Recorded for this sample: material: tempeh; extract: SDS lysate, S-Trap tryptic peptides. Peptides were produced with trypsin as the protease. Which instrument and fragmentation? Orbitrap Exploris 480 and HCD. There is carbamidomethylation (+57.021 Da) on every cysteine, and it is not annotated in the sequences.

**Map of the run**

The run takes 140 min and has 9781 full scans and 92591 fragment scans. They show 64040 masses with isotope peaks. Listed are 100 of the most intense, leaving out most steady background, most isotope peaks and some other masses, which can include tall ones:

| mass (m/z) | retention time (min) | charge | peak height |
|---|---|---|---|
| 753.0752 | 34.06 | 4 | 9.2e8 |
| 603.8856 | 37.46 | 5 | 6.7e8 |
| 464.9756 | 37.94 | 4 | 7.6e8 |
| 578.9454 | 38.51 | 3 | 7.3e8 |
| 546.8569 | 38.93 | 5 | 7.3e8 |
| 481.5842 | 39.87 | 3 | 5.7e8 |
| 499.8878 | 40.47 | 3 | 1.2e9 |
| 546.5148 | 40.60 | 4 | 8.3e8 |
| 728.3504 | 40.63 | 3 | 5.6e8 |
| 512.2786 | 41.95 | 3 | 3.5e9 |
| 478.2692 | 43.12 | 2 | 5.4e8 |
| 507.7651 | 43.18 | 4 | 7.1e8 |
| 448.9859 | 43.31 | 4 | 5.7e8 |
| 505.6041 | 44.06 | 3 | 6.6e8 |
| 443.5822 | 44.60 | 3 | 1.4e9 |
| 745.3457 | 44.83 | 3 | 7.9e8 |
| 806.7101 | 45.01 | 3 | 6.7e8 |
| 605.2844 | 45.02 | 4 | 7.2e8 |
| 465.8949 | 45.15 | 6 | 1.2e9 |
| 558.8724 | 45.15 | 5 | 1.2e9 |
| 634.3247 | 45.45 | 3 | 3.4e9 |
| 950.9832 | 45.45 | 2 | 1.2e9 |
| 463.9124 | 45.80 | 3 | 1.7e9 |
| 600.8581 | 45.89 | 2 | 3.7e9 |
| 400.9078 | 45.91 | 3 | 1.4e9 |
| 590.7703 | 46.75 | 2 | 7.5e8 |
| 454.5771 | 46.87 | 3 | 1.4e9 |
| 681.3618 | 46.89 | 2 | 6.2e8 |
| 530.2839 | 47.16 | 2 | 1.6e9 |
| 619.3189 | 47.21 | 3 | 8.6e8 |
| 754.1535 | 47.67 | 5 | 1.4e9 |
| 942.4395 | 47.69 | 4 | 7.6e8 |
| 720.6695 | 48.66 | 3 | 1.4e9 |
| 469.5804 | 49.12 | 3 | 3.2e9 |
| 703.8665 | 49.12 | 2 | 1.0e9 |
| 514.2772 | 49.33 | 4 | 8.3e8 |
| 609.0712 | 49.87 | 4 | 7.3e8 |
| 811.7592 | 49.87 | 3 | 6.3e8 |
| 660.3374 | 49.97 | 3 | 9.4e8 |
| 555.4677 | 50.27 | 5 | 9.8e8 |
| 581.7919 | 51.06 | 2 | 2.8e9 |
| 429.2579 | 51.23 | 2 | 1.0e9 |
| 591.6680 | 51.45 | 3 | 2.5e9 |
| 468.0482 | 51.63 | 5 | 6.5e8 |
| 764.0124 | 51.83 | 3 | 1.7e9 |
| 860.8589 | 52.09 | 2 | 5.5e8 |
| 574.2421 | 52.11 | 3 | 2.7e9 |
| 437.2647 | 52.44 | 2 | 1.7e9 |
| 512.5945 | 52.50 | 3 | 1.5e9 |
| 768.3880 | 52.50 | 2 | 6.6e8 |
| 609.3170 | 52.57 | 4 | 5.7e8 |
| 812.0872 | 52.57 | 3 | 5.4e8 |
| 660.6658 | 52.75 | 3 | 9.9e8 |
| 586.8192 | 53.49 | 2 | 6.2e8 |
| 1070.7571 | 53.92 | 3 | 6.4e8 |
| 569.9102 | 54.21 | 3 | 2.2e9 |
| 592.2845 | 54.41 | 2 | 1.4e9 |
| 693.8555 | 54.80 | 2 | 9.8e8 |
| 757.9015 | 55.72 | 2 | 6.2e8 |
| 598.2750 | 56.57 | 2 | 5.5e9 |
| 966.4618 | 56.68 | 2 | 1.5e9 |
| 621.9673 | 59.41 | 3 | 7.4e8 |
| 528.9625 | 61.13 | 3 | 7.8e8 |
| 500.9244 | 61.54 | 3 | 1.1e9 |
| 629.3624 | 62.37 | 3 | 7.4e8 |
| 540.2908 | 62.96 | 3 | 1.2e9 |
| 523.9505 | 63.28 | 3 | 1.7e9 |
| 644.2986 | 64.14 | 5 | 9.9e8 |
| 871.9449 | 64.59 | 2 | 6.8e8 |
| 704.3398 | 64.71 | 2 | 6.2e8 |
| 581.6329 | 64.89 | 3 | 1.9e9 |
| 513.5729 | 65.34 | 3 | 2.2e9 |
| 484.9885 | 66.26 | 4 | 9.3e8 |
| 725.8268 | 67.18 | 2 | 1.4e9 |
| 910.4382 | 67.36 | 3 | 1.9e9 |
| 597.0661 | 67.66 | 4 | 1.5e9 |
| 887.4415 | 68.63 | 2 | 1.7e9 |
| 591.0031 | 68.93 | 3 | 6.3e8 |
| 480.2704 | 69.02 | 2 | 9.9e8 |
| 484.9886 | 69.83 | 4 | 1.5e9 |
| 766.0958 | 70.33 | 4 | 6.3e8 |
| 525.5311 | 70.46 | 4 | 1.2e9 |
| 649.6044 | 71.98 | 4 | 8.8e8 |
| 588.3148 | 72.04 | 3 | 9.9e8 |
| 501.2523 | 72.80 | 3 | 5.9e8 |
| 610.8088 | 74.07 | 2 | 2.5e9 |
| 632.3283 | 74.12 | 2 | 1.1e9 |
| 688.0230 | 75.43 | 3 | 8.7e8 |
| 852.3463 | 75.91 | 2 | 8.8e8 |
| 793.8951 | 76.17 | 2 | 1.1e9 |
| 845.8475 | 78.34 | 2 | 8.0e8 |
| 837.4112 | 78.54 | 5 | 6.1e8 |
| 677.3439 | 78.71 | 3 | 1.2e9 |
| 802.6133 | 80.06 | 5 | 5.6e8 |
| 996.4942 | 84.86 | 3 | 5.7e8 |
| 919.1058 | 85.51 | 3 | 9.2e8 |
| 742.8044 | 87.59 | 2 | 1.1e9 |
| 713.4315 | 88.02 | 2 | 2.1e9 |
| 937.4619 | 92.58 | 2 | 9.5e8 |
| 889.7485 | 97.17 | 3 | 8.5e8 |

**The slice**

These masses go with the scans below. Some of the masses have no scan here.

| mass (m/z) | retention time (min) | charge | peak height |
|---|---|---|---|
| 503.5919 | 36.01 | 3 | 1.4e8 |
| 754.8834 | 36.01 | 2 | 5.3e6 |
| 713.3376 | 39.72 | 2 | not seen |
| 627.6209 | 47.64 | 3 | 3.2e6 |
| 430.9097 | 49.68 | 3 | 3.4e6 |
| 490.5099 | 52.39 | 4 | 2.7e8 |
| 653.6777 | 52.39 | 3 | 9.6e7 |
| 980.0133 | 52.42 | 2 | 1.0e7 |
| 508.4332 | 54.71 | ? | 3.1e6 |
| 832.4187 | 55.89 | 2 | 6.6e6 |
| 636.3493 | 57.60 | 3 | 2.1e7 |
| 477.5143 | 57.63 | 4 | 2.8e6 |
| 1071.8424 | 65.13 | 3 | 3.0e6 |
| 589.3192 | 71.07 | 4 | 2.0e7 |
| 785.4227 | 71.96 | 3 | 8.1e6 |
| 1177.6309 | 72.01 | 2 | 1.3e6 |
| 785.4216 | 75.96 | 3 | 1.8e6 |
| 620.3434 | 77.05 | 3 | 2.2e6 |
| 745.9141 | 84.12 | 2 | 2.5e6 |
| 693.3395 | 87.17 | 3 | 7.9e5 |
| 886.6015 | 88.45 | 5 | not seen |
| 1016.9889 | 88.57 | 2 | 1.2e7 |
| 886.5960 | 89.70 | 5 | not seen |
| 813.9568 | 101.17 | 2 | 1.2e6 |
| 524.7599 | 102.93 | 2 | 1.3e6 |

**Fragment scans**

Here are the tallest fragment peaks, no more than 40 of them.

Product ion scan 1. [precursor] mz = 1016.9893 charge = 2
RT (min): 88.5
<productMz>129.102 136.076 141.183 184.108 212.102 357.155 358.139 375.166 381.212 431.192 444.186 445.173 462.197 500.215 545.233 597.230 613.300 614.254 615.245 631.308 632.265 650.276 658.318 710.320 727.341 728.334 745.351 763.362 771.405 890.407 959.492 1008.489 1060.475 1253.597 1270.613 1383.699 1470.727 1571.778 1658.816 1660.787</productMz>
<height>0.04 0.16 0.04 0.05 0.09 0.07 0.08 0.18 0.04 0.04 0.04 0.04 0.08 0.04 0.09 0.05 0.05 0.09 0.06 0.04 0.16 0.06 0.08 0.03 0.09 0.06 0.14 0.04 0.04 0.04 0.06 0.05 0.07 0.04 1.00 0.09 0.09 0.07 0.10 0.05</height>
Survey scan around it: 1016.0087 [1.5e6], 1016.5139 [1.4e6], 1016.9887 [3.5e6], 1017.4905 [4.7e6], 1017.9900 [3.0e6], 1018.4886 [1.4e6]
Peak labels:
- y3 +SFK, 381.212
- y5 +NY, 658.318
- y6 +I, 771.405
- y8 +CE, 1060.475
- y10 +PI, 1270.613
- y11 +I, 1383.699
- y12 +S, 1470.727
- y13 +T, 1571.778
- y14 +S, 1658.816
- b2 +NP, 212.102
- b3 +Y, 375.166
- b4 +S, 462.197
- b6 +TS, 650.276
- b7 +I, 763.362
- y1-H2O, 129.102
- y10-NH3, 1253.597
- b3-H2O, 357.155
- b3-NH3, 358.139
- b4-H2O, 444.186
- b4-NH3, 445.173
- b5-H2O, 545.233
- b6-H2O, 632.265
- b7-H2O, 745.351
- a2, 184.108
- int. PICE, 500.215
- int. PICEI, 613.300
- int. PICEIN, 727.341
- imm(Y), 136.076
Suggested sequence: NPYSTSIPICEINYSFK - secure

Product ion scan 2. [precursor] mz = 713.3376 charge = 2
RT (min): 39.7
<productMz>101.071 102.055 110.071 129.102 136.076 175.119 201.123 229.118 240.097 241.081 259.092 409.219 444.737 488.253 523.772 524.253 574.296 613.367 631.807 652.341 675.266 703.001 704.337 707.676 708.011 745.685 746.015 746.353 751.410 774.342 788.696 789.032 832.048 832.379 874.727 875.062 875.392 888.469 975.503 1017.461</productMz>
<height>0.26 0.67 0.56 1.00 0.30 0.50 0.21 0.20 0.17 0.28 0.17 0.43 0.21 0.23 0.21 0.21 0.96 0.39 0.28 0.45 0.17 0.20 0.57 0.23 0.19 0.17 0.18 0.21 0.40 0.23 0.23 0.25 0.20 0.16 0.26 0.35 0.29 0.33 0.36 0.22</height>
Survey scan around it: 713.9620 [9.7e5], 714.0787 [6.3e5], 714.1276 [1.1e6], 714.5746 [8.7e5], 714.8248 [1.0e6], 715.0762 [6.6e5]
Peak labels:
- y1 +R, 175.119
- y3 +YA, 409.219
- y5 +KD, 652.341
- y6 +V, 751.410
- y7 +H, 888.469
- y7++, 444.737
- y8 +S, 975.503
- y8++, 488.253
- y9++ +A, 523.772
- y10++ +T, 574.296
- y11++ +D, 631.807
- b7, 774.342
- b9 +KD, 1017.461
- precursor-H2O++, 704.337
- imm(H), 110.071
- imm(Y), 136.076
Suggested sequence: YDTASHVKDYAR - secure

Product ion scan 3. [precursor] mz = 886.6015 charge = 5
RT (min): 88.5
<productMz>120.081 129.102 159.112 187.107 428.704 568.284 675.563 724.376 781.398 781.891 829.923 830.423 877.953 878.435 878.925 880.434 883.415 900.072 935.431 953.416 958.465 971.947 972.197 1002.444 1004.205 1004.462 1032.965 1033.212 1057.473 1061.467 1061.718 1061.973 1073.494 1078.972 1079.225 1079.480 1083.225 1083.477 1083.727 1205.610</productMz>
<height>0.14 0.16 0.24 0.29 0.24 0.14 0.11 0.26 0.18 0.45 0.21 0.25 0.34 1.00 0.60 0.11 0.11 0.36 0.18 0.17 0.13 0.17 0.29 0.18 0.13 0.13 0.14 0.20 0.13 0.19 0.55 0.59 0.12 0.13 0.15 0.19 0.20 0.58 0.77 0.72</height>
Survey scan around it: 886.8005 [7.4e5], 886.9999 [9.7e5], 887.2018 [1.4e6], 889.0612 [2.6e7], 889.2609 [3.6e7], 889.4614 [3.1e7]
Peak labels:
- y7++, 428.704
- y24+++, 900.072
- y25+++ +C, 953.416
- y26+++ +F, 1002.444
- b2 +VS, 187.107
- a2, 159.112
- imm(F), 120.081
Suggested sequence: VSDDEFNNYKLVFCPQQAEDDKCGDIGISIDHDDGTRR - uncertain

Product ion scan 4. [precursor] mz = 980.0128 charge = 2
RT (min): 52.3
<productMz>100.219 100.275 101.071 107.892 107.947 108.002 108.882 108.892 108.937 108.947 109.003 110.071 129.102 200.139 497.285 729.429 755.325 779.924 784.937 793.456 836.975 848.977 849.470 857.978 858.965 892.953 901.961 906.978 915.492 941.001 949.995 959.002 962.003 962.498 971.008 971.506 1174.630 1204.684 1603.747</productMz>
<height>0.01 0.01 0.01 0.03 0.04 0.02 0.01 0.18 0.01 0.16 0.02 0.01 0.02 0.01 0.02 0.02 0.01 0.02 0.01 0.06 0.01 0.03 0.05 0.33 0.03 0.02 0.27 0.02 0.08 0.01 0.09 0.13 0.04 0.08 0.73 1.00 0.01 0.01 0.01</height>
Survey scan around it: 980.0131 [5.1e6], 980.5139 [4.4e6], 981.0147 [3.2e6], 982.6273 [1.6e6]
Peak labels:
- y4, 497.285
- y10, 1204.684
- y12++ +PR, 729.429
- y13++ +Q, 793.456
- y14++ +E, 857.978
- y15++ +D, 915.492
- b6, 755.325
- b15++, 892.953
- y13-NH3++, 784.937
- y14-H2O++, 848.977
- y14-NH3++, 849.470
- y15-NH3++, 906.978
- precursor-H2O++, 971.008
- precursor-NH3++, 971.506
- imm(Q), 101.071
Suggested sequence: EDEQPRPIPFPRPQPR - probable

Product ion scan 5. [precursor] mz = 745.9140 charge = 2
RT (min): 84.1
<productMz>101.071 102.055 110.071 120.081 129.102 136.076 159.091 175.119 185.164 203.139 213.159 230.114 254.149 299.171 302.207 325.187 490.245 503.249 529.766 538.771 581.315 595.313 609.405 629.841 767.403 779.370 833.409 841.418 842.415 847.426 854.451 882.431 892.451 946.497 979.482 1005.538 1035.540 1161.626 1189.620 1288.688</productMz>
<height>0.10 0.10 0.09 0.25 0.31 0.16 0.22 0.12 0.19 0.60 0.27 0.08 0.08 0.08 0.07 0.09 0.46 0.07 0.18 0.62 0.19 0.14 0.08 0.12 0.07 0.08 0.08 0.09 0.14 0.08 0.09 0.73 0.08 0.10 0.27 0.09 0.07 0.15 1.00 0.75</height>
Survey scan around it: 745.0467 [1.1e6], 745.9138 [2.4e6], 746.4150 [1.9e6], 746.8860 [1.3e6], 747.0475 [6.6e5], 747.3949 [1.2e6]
Peak labels:
- y2 +LA, 203.139
- y3 +V, 302.207
- y10, 1035.540
- b3 +AAS, 230.114
- b8, 767.403
- b9 +D, 882.431
- b10 +P, 979.482
- b10++, 490.245
- b11++ +P, 538.771
- b12 +I, 1189.620
- b12++, 595.313
- b13 +V, 1288.688
- b4-H2O, 325.187
- b11-H2O++, 529.766
- a12, 1161.626
- int. IV-CO, 185.164
- int. IV, 213.159
- imm(H), 110.071
Suggested sequence: AASILSSHDPPIVLA - secure

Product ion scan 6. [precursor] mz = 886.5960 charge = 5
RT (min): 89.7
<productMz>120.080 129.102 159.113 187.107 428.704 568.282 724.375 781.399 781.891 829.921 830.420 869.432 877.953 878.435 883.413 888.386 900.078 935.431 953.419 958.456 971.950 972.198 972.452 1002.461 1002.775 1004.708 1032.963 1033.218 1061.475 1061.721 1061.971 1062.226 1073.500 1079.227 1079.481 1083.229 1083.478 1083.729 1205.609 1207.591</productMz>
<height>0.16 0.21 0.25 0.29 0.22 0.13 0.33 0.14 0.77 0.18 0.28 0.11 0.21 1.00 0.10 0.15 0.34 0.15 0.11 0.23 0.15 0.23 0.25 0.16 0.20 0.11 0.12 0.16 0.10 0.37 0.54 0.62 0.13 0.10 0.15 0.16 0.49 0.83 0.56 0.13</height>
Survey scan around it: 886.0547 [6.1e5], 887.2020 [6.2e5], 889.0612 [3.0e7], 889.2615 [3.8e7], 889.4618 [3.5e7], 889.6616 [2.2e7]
Peak labels:
- y7++, 428.704
- y24+++, 900.078
- y25+++ +C, 953.419
- b2 +VS, 187.107
- a2, 159.113
- imm(F), 120.080
Suggested sequence: VSDDEFNNYKLVFCPQQAEDDKCGDIGISIDHDDGTRR - uncertain

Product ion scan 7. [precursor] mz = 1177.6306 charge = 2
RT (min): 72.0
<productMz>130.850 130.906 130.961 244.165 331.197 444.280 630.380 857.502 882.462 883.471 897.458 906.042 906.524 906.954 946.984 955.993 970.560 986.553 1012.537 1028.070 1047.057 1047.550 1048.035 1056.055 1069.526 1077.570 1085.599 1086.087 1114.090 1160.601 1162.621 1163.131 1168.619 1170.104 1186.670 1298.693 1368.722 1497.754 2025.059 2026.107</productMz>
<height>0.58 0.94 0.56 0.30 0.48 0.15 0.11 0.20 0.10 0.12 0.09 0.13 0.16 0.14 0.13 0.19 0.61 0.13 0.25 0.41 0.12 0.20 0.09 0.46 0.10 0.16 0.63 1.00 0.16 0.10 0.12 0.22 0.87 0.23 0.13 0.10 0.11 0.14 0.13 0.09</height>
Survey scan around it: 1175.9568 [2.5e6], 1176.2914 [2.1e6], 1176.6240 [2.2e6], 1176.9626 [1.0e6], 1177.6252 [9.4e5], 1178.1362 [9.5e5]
Peak labels:
- y2 +PK, 244.165
- y3 +S, 331.197
- y4 +I, 444.280
- y6 +SV, 630.380
- y9 +GGL, 857.502
- y10 +E, 986.553
- y12 +TV, 1186.670
- y17++, 906.042
- y18++ +E, 970.560
- y19++ +D, 1028.070
- b9, 1069.526
- b12 +VTV, 1368.722
- b13 +E, 1497.754
- b18++, 955.993
- b19++ +I, 1012.537
- b20++ +S, 1056.055
- b17-H2O++, 897.458
- b18-H2O++, 946.984
- b20-H2O++, 1047.057
- b20-NH3++, 1047.550
Suggested sequence: SPDDERKQIVTVEGGLSVISPK - secure

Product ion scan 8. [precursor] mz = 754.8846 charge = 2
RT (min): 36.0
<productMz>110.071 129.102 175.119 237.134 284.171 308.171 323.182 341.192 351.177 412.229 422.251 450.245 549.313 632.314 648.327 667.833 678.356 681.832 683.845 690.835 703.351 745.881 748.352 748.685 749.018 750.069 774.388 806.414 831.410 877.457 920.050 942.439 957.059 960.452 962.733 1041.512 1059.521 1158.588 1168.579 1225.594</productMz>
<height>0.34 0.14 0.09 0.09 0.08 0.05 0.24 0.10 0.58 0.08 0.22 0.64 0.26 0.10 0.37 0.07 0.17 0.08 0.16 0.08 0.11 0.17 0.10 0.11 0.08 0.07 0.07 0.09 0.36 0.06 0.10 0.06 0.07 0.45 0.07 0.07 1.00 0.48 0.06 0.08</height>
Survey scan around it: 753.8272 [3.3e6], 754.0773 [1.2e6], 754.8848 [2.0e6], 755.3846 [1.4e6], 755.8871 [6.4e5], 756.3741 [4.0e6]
Peak labels:
- y2 +HK, 284.171
- y3 +G, 341.192
- y4 +A, 412.229
- y6 +GY, 632.314
- y7 +A, 703.351
- y8 +A, 774.388
- y9 +G, 831.410
- y10 +E, 960.452
- y11 +V, 1059.521
- y12 +V, 1158.588
- y13++ +H, 648.327
- y14++ +A, 683.845
- b4, 351.177
- b5 +V, 450.245
- b6 +V, 549.313
- b7 +E, 678.356
- b9 +GA, 806.414
- b10 +A, 877.457
- b13 +GYA, 1168.579
- b14 +G, 1225.594
- b15++ +H, 681.832
- y1-H2O, 129.102
- y3-H2O, 323.182
- y10-H2O, 942.439
- y11-H2O, 1041.512
- a5, 422.251
- precursor-H2O++, 745.881
- int. HV, 237.134
- int. AHV, 308.171
- imm(H), 110.071
Suggested sequence: AAAHVVEGAAGYAGHK - secure

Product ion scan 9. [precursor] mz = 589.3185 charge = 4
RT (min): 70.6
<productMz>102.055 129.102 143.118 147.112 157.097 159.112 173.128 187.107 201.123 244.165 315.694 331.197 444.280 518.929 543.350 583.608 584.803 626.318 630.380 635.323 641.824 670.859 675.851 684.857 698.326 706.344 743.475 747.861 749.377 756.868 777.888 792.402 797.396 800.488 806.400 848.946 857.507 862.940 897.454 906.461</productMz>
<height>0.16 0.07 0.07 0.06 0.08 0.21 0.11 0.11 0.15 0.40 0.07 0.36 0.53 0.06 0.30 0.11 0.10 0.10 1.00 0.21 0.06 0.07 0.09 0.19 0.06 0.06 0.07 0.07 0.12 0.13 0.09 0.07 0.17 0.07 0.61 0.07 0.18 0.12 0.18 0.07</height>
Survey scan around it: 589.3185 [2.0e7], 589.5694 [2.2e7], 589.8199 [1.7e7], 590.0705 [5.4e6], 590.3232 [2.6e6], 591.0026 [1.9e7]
The same neutral mass as scan 7, in a different charge state. The peaks in common include scan 7's y2, y3, y4, y6 and y9.
Peak labels:
- y1 +K, 147.112
- y2 +P, 244.165
- y3 +S, 331.197
- y4 +I, 444.280
- y5 +V, 543.350
- y6 +S, 630.380
- y6++, 315.694
- y8 +GL, 800.488
- y9 +G, 857.507
- b10++, 584.803
- b11++ +T, 635.323
- b12++ +V, 684.857
- b13++ +E, 749.377
- b14++ +G, 777.888
- b14+++, 518.929
- b15++ +G, 806.400
- b16++ +L, 862.940
- b17++ +S, 906.461
- y1-H2O, 129.102
- b11-H2O++, 626.318
- b12-H2O++, 675.851
- b15-H2O++, 797.396
- b17-H2O++, 897.454
- a2, 157.097
- int. SV-CO, 159.112
- int. VT-CO, 173.128
- int. SV, 187.107
- int. VT, 201.123
- imm(E), 102.055
Suggested sequence: SPDDERKQIVTVEGGLSVISPK - secure

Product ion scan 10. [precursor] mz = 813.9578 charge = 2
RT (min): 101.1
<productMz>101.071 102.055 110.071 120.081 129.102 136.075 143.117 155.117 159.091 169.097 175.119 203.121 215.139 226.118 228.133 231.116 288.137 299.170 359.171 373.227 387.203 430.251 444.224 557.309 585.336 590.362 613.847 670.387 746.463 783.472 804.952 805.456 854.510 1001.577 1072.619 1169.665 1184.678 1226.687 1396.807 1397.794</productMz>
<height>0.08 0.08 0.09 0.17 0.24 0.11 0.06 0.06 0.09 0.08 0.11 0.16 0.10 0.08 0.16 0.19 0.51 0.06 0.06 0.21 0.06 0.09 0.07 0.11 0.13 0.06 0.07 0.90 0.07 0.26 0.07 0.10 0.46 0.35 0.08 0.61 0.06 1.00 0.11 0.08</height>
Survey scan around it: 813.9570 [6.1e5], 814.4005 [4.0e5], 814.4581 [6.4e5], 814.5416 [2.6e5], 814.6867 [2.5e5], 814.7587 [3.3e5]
Peak labels:
- y1 +R, 175.119
- y3 +DP, 387.203
- y5 +AV, 557.309
- y6 +L, 670.387
- y7 +I, 783.472
- b3 +GLG, 228.133
- a2, 143.117
- precursor-H2O++, 804.952
- precursor-NH3++, 805.456
Suggested sequence: GLGLLTSDSILAVDPR - probable

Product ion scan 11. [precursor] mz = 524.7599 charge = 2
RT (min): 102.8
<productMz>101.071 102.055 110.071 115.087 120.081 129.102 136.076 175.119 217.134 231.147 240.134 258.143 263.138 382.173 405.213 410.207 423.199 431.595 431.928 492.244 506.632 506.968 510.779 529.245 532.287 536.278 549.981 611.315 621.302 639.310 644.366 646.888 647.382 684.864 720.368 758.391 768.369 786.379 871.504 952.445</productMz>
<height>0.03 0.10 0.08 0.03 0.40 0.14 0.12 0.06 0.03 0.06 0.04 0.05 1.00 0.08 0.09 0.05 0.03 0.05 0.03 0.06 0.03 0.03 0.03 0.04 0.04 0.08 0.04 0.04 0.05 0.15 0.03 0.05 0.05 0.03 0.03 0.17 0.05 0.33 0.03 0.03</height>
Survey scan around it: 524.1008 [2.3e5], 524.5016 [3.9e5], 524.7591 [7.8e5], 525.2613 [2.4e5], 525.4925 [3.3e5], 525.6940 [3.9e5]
Peak labels:
- y2 +PF, 263.138
- y3 +F, 410.207
- b2 +KE, 258.143
- b4 +SF, 492.244
- b5 +F, 639.310
- b6 +F, 786.379
- b2-H2O, 240.134
- b5-H2O, 621.302
- b6-H2O, 768.369
- a5, 611.315
- int. SFF, 382.173
- int. SFFF, 529.245
- imm(E), 102.055
- imm(F), 120.081
Suggested sequence: KESFFFPF - probable

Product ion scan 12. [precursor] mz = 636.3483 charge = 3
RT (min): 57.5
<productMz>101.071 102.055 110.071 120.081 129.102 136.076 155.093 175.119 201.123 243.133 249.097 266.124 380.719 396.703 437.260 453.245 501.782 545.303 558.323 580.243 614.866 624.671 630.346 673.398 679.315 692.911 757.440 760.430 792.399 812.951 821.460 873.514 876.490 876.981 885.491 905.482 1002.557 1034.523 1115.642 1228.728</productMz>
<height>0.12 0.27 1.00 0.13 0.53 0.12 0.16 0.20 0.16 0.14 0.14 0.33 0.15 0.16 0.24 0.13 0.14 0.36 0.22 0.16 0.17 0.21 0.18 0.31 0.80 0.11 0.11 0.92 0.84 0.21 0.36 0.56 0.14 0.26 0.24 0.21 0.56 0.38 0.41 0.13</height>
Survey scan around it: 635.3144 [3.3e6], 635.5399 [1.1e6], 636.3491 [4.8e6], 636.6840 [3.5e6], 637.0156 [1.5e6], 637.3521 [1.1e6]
Peak labels:
- y1 +R, 175.119
- y4 +EQI, 545.303
- y5 +K, 673.398
- y6 +S, 760.430
- y6++, 380.719
- y7 +L, 873.514
- y7++, 437.260
- y8 +E, 1002.557
- y8++, 501.782
- y9 +L, 1115.642
- y9++, 558.323
- y10 +I, 1228.728
- y10++, 614.866
- y12++ +GV, 692.911
- y14++ +QE, 821.460
- y15++ +Q, 885.491
- b2 +HQ, 266.124
- b5 +QEG, 580.243
- b6 +V, 679.315
- b7 +I, 792.399
- b7++, 396.703
- b8 +L, 905.482
- b8++, 453.245
- b9 +E, 1034.523
- y14-NH3++, 812.951
- y15-H2O++, 876.490
- y15-NH3++, 876.981
- b2-NH3, 249.097
- precursor-H2O+++, 630.346
- int. LS, 201.123
- int. LE, 243.133
- imm(Q), 101.071
- imm(E), 102.055
- imm(H), 110.071
Suggested sequence: HQQEGVILELSKEQIR - secure

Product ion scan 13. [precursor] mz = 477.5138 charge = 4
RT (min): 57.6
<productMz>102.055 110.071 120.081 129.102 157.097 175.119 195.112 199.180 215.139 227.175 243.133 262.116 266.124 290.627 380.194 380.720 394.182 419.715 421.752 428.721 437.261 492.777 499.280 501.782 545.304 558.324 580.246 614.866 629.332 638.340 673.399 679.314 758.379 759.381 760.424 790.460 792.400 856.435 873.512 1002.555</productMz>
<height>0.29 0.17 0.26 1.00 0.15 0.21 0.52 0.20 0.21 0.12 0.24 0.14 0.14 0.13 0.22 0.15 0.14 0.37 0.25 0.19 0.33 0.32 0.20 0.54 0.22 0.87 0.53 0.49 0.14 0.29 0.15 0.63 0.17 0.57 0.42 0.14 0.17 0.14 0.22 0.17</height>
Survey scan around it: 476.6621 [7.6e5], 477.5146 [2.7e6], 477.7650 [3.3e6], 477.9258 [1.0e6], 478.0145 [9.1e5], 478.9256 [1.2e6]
Same neutral mass as scan 12, at another charge and at about the same time. Shared peaks include that scan's y6, y6++, y7, y7++, y8, y8++, y9++ and y10++.
Peak labels:
- y1 +R, 175.119
- y4 +EQI, 545.304
- y5 +K, 673.399
- y6 +S, 760.424
- y6++, 380.720
- y7 +L, 873.512
- y7++, 437.261
- y8 +E, 1002.555
- y8++, 501.782
- y9++ +L, 558.324
- y10++ +I, 614.866
- b2 +HQ, 266.124
- b3 +Q, 394.182
- b4++ +E, 262.116
- b5 +G, 580.246
- b5++, 290.627
- b6 +V, 679.314
- b7 +I, 792.400
- y8-H2O++, 492.777
- int. GV-CO, 129.102
- int. GV, 157.097
- int. IL-CO, 199.180
- int. LE-CO, 215.139
- int. IL, 227.175
- int. LE, 243.133
- imm(E), 102.055
- imm(H), 110.071
Suggested sequence: HQQEGVILELSKEQIR - secure

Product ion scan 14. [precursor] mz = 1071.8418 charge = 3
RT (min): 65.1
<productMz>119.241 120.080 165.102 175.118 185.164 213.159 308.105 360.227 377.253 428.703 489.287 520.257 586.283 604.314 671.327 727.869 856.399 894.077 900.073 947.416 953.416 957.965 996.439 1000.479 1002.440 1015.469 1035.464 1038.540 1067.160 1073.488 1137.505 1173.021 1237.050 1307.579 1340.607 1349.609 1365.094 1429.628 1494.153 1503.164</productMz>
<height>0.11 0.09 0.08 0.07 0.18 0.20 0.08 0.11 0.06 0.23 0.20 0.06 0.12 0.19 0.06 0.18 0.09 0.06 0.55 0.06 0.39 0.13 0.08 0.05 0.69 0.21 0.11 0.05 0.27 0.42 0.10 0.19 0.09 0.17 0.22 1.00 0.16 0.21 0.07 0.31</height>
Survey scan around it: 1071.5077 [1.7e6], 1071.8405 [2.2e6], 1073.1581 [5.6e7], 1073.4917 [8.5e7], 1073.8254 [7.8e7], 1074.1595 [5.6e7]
Peak labels: nothing assigned
Suggested sequence: no reliable match

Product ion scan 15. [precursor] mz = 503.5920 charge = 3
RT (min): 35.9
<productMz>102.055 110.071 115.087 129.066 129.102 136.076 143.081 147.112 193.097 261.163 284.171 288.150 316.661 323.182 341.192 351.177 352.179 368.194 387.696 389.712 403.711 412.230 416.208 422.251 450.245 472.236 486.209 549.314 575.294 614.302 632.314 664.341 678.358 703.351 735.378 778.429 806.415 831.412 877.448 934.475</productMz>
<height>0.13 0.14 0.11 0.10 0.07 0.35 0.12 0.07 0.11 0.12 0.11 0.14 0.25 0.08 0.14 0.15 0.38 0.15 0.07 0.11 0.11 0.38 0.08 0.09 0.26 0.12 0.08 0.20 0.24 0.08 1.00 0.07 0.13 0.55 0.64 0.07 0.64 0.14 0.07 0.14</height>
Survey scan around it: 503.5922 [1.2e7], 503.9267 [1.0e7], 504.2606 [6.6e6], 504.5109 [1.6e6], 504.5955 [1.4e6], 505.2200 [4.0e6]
Same neutral mass as scan 8, at another charge and at about the same time. Recurring here: scan 8's b9, b10, y2, y3, y4, y6, y7 and y9.
Peak labels:
- y1 +K, 147.112
- y2 +H, 284.171
- y3 +G, 341.192
- y4 +A, 412.230
- y5 +Y, 575.294
- y5++, 288.150
- y6 +G, 632.314
- y6++, 316.661
- y7 +A, 703.351
- y7++, 352.179
- y8++ +A, 387.696
- y9 +G, 831.412
- y9++, 416.208
- b2 +AA, 143.081
- b4 +AH, 351.177
- b5 +V, 450.245
- b6 +V, 549.314
- b7 +E, 678.358
- b8 +G, 735.378
- b8++, 368.194
- b9 +A, 806.415
- b9++, 403.711
- b10 +A, 877.448
- b11 +G, 934.475
- y1-H2O, 129.102
- y3-H2O, 323.182
- a2, 115.087
- a5, 422.251
- int. GA, 129.066
- imm(E), 102.055
- imm(H), 110.071
- imm(Y), 136.076
Suggested sequence: AAAHVVEGAAGYAGHK - secure

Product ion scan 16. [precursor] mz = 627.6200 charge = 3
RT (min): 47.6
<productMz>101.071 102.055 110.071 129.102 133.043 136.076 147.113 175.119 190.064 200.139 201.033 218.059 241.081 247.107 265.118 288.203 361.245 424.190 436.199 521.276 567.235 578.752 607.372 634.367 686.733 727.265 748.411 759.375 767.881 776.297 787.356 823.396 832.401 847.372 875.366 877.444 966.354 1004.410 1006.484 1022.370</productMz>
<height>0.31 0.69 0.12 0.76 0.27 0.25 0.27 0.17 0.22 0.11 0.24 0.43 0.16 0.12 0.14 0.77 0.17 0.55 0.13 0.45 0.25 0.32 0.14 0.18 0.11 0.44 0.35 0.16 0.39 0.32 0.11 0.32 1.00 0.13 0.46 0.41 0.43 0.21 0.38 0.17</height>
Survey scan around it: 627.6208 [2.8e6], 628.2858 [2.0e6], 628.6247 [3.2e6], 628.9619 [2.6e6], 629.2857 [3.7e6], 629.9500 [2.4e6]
Peak labels:
- y1 +R, 175.119
- y5, 748.411
- y6 +E, 877.444
- y7 +E, 1006.484
- b7, 875.366
- b8 +E, 1004.410
- b9++ +E, 567.235
- a1, 101.071
- imm(E), 102.055
Suggested sequence: QKEMQDDEEKM(ox)QK(ac)R - outside chance or QKEMQDDEEK(ac)M(ox)QKR - outside chance

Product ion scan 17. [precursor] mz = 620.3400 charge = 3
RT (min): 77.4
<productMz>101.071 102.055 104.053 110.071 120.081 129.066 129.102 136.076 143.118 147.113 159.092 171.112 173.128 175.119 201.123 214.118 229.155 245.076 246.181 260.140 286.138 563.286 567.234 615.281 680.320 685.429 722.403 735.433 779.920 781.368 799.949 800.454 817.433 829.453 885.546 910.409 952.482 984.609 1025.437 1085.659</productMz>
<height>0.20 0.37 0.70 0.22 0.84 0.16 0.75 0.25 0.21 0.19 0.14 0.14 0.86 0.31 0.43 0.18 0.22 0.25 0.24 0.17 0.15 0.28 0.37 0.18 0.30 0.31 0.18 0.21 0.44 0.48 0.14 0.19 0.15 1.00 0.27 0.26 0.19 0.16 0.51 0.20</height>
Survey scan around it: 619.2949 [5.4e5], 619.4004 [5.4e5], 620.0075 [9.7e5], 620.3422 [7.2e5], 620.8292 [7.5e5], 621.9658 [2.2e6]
Peak labels:
- y1 +K, 147.113
- y2 +V, 246.181
- y6, 685.429
- y8 +TV, 885.546
- y9 +V, 984.609
- y10 +T, 1085.659
- y14++, 735.433
- y15++ +E, 799.949
- b2 +AG, 129.066
- y1-H2O, 129.102
- y2-NH3, 229.155
- a2, 101.071
- imm(E), 102.055
- imm(M), 104.053
- y15++ iso1, 800.454
Suggested sequence: AGMEN(deam)GVLTVTVPKVDVK at M+1 - probable

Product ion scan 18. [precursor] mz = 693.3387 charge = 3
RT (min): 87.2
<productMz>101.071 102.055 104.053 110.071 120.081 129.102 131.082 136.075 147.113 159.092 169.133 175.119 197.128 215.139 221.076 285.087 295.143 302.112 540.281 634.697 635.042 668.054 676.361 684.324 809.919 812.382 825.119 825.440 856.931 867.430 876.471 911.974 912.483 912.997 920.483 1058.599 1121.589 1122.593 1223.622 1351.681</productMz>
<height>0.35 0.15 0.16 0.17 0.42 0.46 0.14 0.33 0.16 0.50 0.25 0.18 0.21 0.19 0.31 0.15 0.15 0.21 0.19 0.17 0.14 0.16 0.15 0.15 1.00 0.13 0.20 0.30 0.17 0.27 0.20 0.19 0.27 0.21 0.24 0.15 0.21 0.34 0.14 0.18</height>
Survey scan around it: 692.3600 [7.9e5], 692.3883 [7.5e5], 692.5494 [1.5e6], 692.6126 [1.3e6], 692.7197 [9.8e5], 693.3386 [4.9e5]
Peak labels:
- y1 +K, 147.113
- y10, 1223.622
- y11 +Q, 1351.681
- y14++ +PAV, 809.919
- y15++ +D, 867.430
- y1-H2O, 129.102
- a2, 131.082
- imm(Q), 101.071
- imm(E), 102.055
- imm(F), 120.081
- imm(W), 159.092
Suggested sequence: ASWDPAVQDIEDLKEFSK - probable

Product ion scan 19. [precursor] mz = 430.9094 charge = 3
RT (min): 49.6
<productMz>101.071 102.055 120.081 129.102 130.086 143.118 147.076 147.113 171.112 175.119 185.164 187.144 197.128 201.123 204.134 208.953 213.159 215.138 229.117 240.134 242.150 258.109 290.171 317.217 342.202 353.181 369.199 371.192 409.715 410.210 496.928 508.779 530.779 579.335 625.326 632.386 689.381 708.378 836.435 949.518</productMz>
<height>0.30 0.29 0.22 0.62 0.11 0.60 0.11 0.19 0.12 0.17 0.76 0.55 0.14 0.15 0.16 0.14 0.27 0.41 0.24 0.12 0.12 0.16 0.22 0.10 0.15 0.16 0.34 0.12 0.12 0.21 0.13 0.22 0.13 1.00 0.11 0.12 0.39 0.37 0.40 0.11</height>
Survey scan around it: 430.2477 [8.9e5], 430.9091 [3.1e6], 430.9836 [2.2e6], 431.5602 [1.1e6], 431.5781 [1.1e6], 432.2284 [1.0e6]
Peak labels:
- y1 +R, 175.119
- y3 +GH, 369.199
- y5 +PI, 579.335
- y5++, 290.171
- y6 +E, 708.378
- y7 +Q, 836.435
- y8 +I, 949.518
- b2 +IV, 213.159
- b3 +E, 342.202
- y7-H2O++, 409.715
- y7-NH3++, 410.210
- y9-H2O++, 530.779
- a2, 185.164
- int. IG-CO, 143.118
- int. IG, 171.112
- int. VE-CO, 201.123
- int. VE, 229.117
- int. IQ, 242.150
- int. QE, 258.109
- int. EIQ-H2O, 353.181
- int. EIQ, 371.192
- imm(Q), 101.071
- imm(E), 102.055
Suggested sequence: IVEIQEPIGHR - secure

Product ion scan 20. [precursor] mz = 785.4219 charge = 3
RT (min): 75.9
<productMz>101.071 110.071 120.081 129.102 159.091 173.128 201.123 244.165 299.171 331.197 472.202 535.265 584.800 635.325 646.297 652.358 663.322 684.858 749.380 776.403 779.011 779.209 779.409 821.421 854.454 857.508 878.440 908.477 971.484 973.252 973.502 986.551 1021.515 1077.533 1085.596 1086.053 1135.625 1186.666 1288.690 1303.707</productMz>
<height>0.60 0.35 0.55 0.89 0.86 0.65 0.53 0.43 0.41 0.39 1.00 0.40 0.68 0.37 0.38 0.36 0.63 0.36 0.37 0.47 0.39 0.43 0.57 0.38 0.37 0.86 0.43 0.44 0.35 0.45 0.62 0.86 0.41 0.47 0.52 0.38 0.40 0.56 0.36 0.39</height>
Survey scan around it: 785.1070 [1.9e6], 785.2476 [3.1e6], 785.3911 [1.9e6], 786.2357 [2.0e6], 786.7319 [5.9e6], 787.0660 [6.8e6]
Same neutral mass as scan 9, in a different charge state, but 5 min later. Shared peaks include that scan's b10++, b11++, b12++, b13++, y2, y3 and y9.
Peak labels:
- y2 +PK, 244.165
- y3 +S, 331.197
- y9, 857.508
- y10 +E, 986.551
- y12 +TV, 1186.666
- y20++, 1085.596
- b9++, 535.265
- b10++ +V, 584.800
- b11++ +T, 635.325
- b12++ +V, 684.858
- b13++ +E, 749.380
- y1-H2O, 129.102
- imm(Q), 101.071
Suggested sequence: SPDDERKQIVTVEGGLSVISPK - probable

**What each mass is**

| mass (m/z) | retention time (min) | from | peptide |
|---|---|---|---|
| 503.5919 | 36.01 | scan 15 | AAAHVVEGAAGYAGHK |
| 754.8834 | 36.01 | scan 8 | AAAHVVEGAAGYAGHK |
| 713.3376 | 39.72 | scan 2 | YDTASHVKDYAR |
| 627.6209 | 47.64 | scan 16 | QKEMQDDEEKM(ox)QK(ac)R (only a guess) |
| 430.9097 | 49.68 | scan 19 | IVEIQEPIGHR |
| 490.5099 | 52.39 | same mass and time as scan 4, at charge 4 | EDEQPRPIPFPRPQPR |
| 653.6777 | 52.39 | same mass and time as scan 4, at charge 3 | EDEQPRPIPFPRPQPR |
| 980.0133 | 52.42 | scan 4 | EDEQPRPIPFPRPQPR |
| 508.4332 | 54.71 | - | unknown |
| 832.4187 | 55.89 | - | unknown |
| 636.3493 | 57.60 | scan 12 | HQQEGVILELSKEQIR |
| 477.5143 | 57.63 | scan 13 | HQQEGVILELSKEQIR |
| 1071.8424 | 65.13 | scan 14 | unknown |
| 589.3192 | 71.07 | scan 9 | SPDDERKQIVTVEGGLSVISPK |
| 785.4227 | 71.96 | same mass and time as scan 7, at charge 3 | SPDDERKQIVTVEGGLSVISPK |
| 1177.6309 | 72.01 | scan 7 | SPDDERKQIVTVEGGLSVISPK |
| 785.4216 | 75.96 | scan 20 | SPDDERKQIVTVEGGLSVISPK |
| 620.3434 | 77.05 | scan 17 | AGMEN(deam)GVLTVTVPKVDVK at M+1 |
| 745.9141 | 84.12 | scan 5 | AASILSSHDPPIVLA |
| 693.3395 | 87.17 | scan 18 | ASWDPAVQDIEDLKEFSK |
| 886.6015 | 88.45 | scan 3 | VSDDEFNNYKLVFCPQQAEDDKCGDIGISIDHDDGTRR (uncertain) |
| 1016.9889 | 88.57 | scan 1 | NPYSTSIPICEINYSFK |
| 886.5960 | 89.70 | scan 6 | VSDDEFNNYKLVFCPQQAEDDKCGDIGISIDHDDGTRR (uncertain) |
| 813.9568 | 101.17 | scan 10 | GLGLLTSDSILAVDPR |
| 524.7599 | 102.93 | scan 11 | KESFFFPF |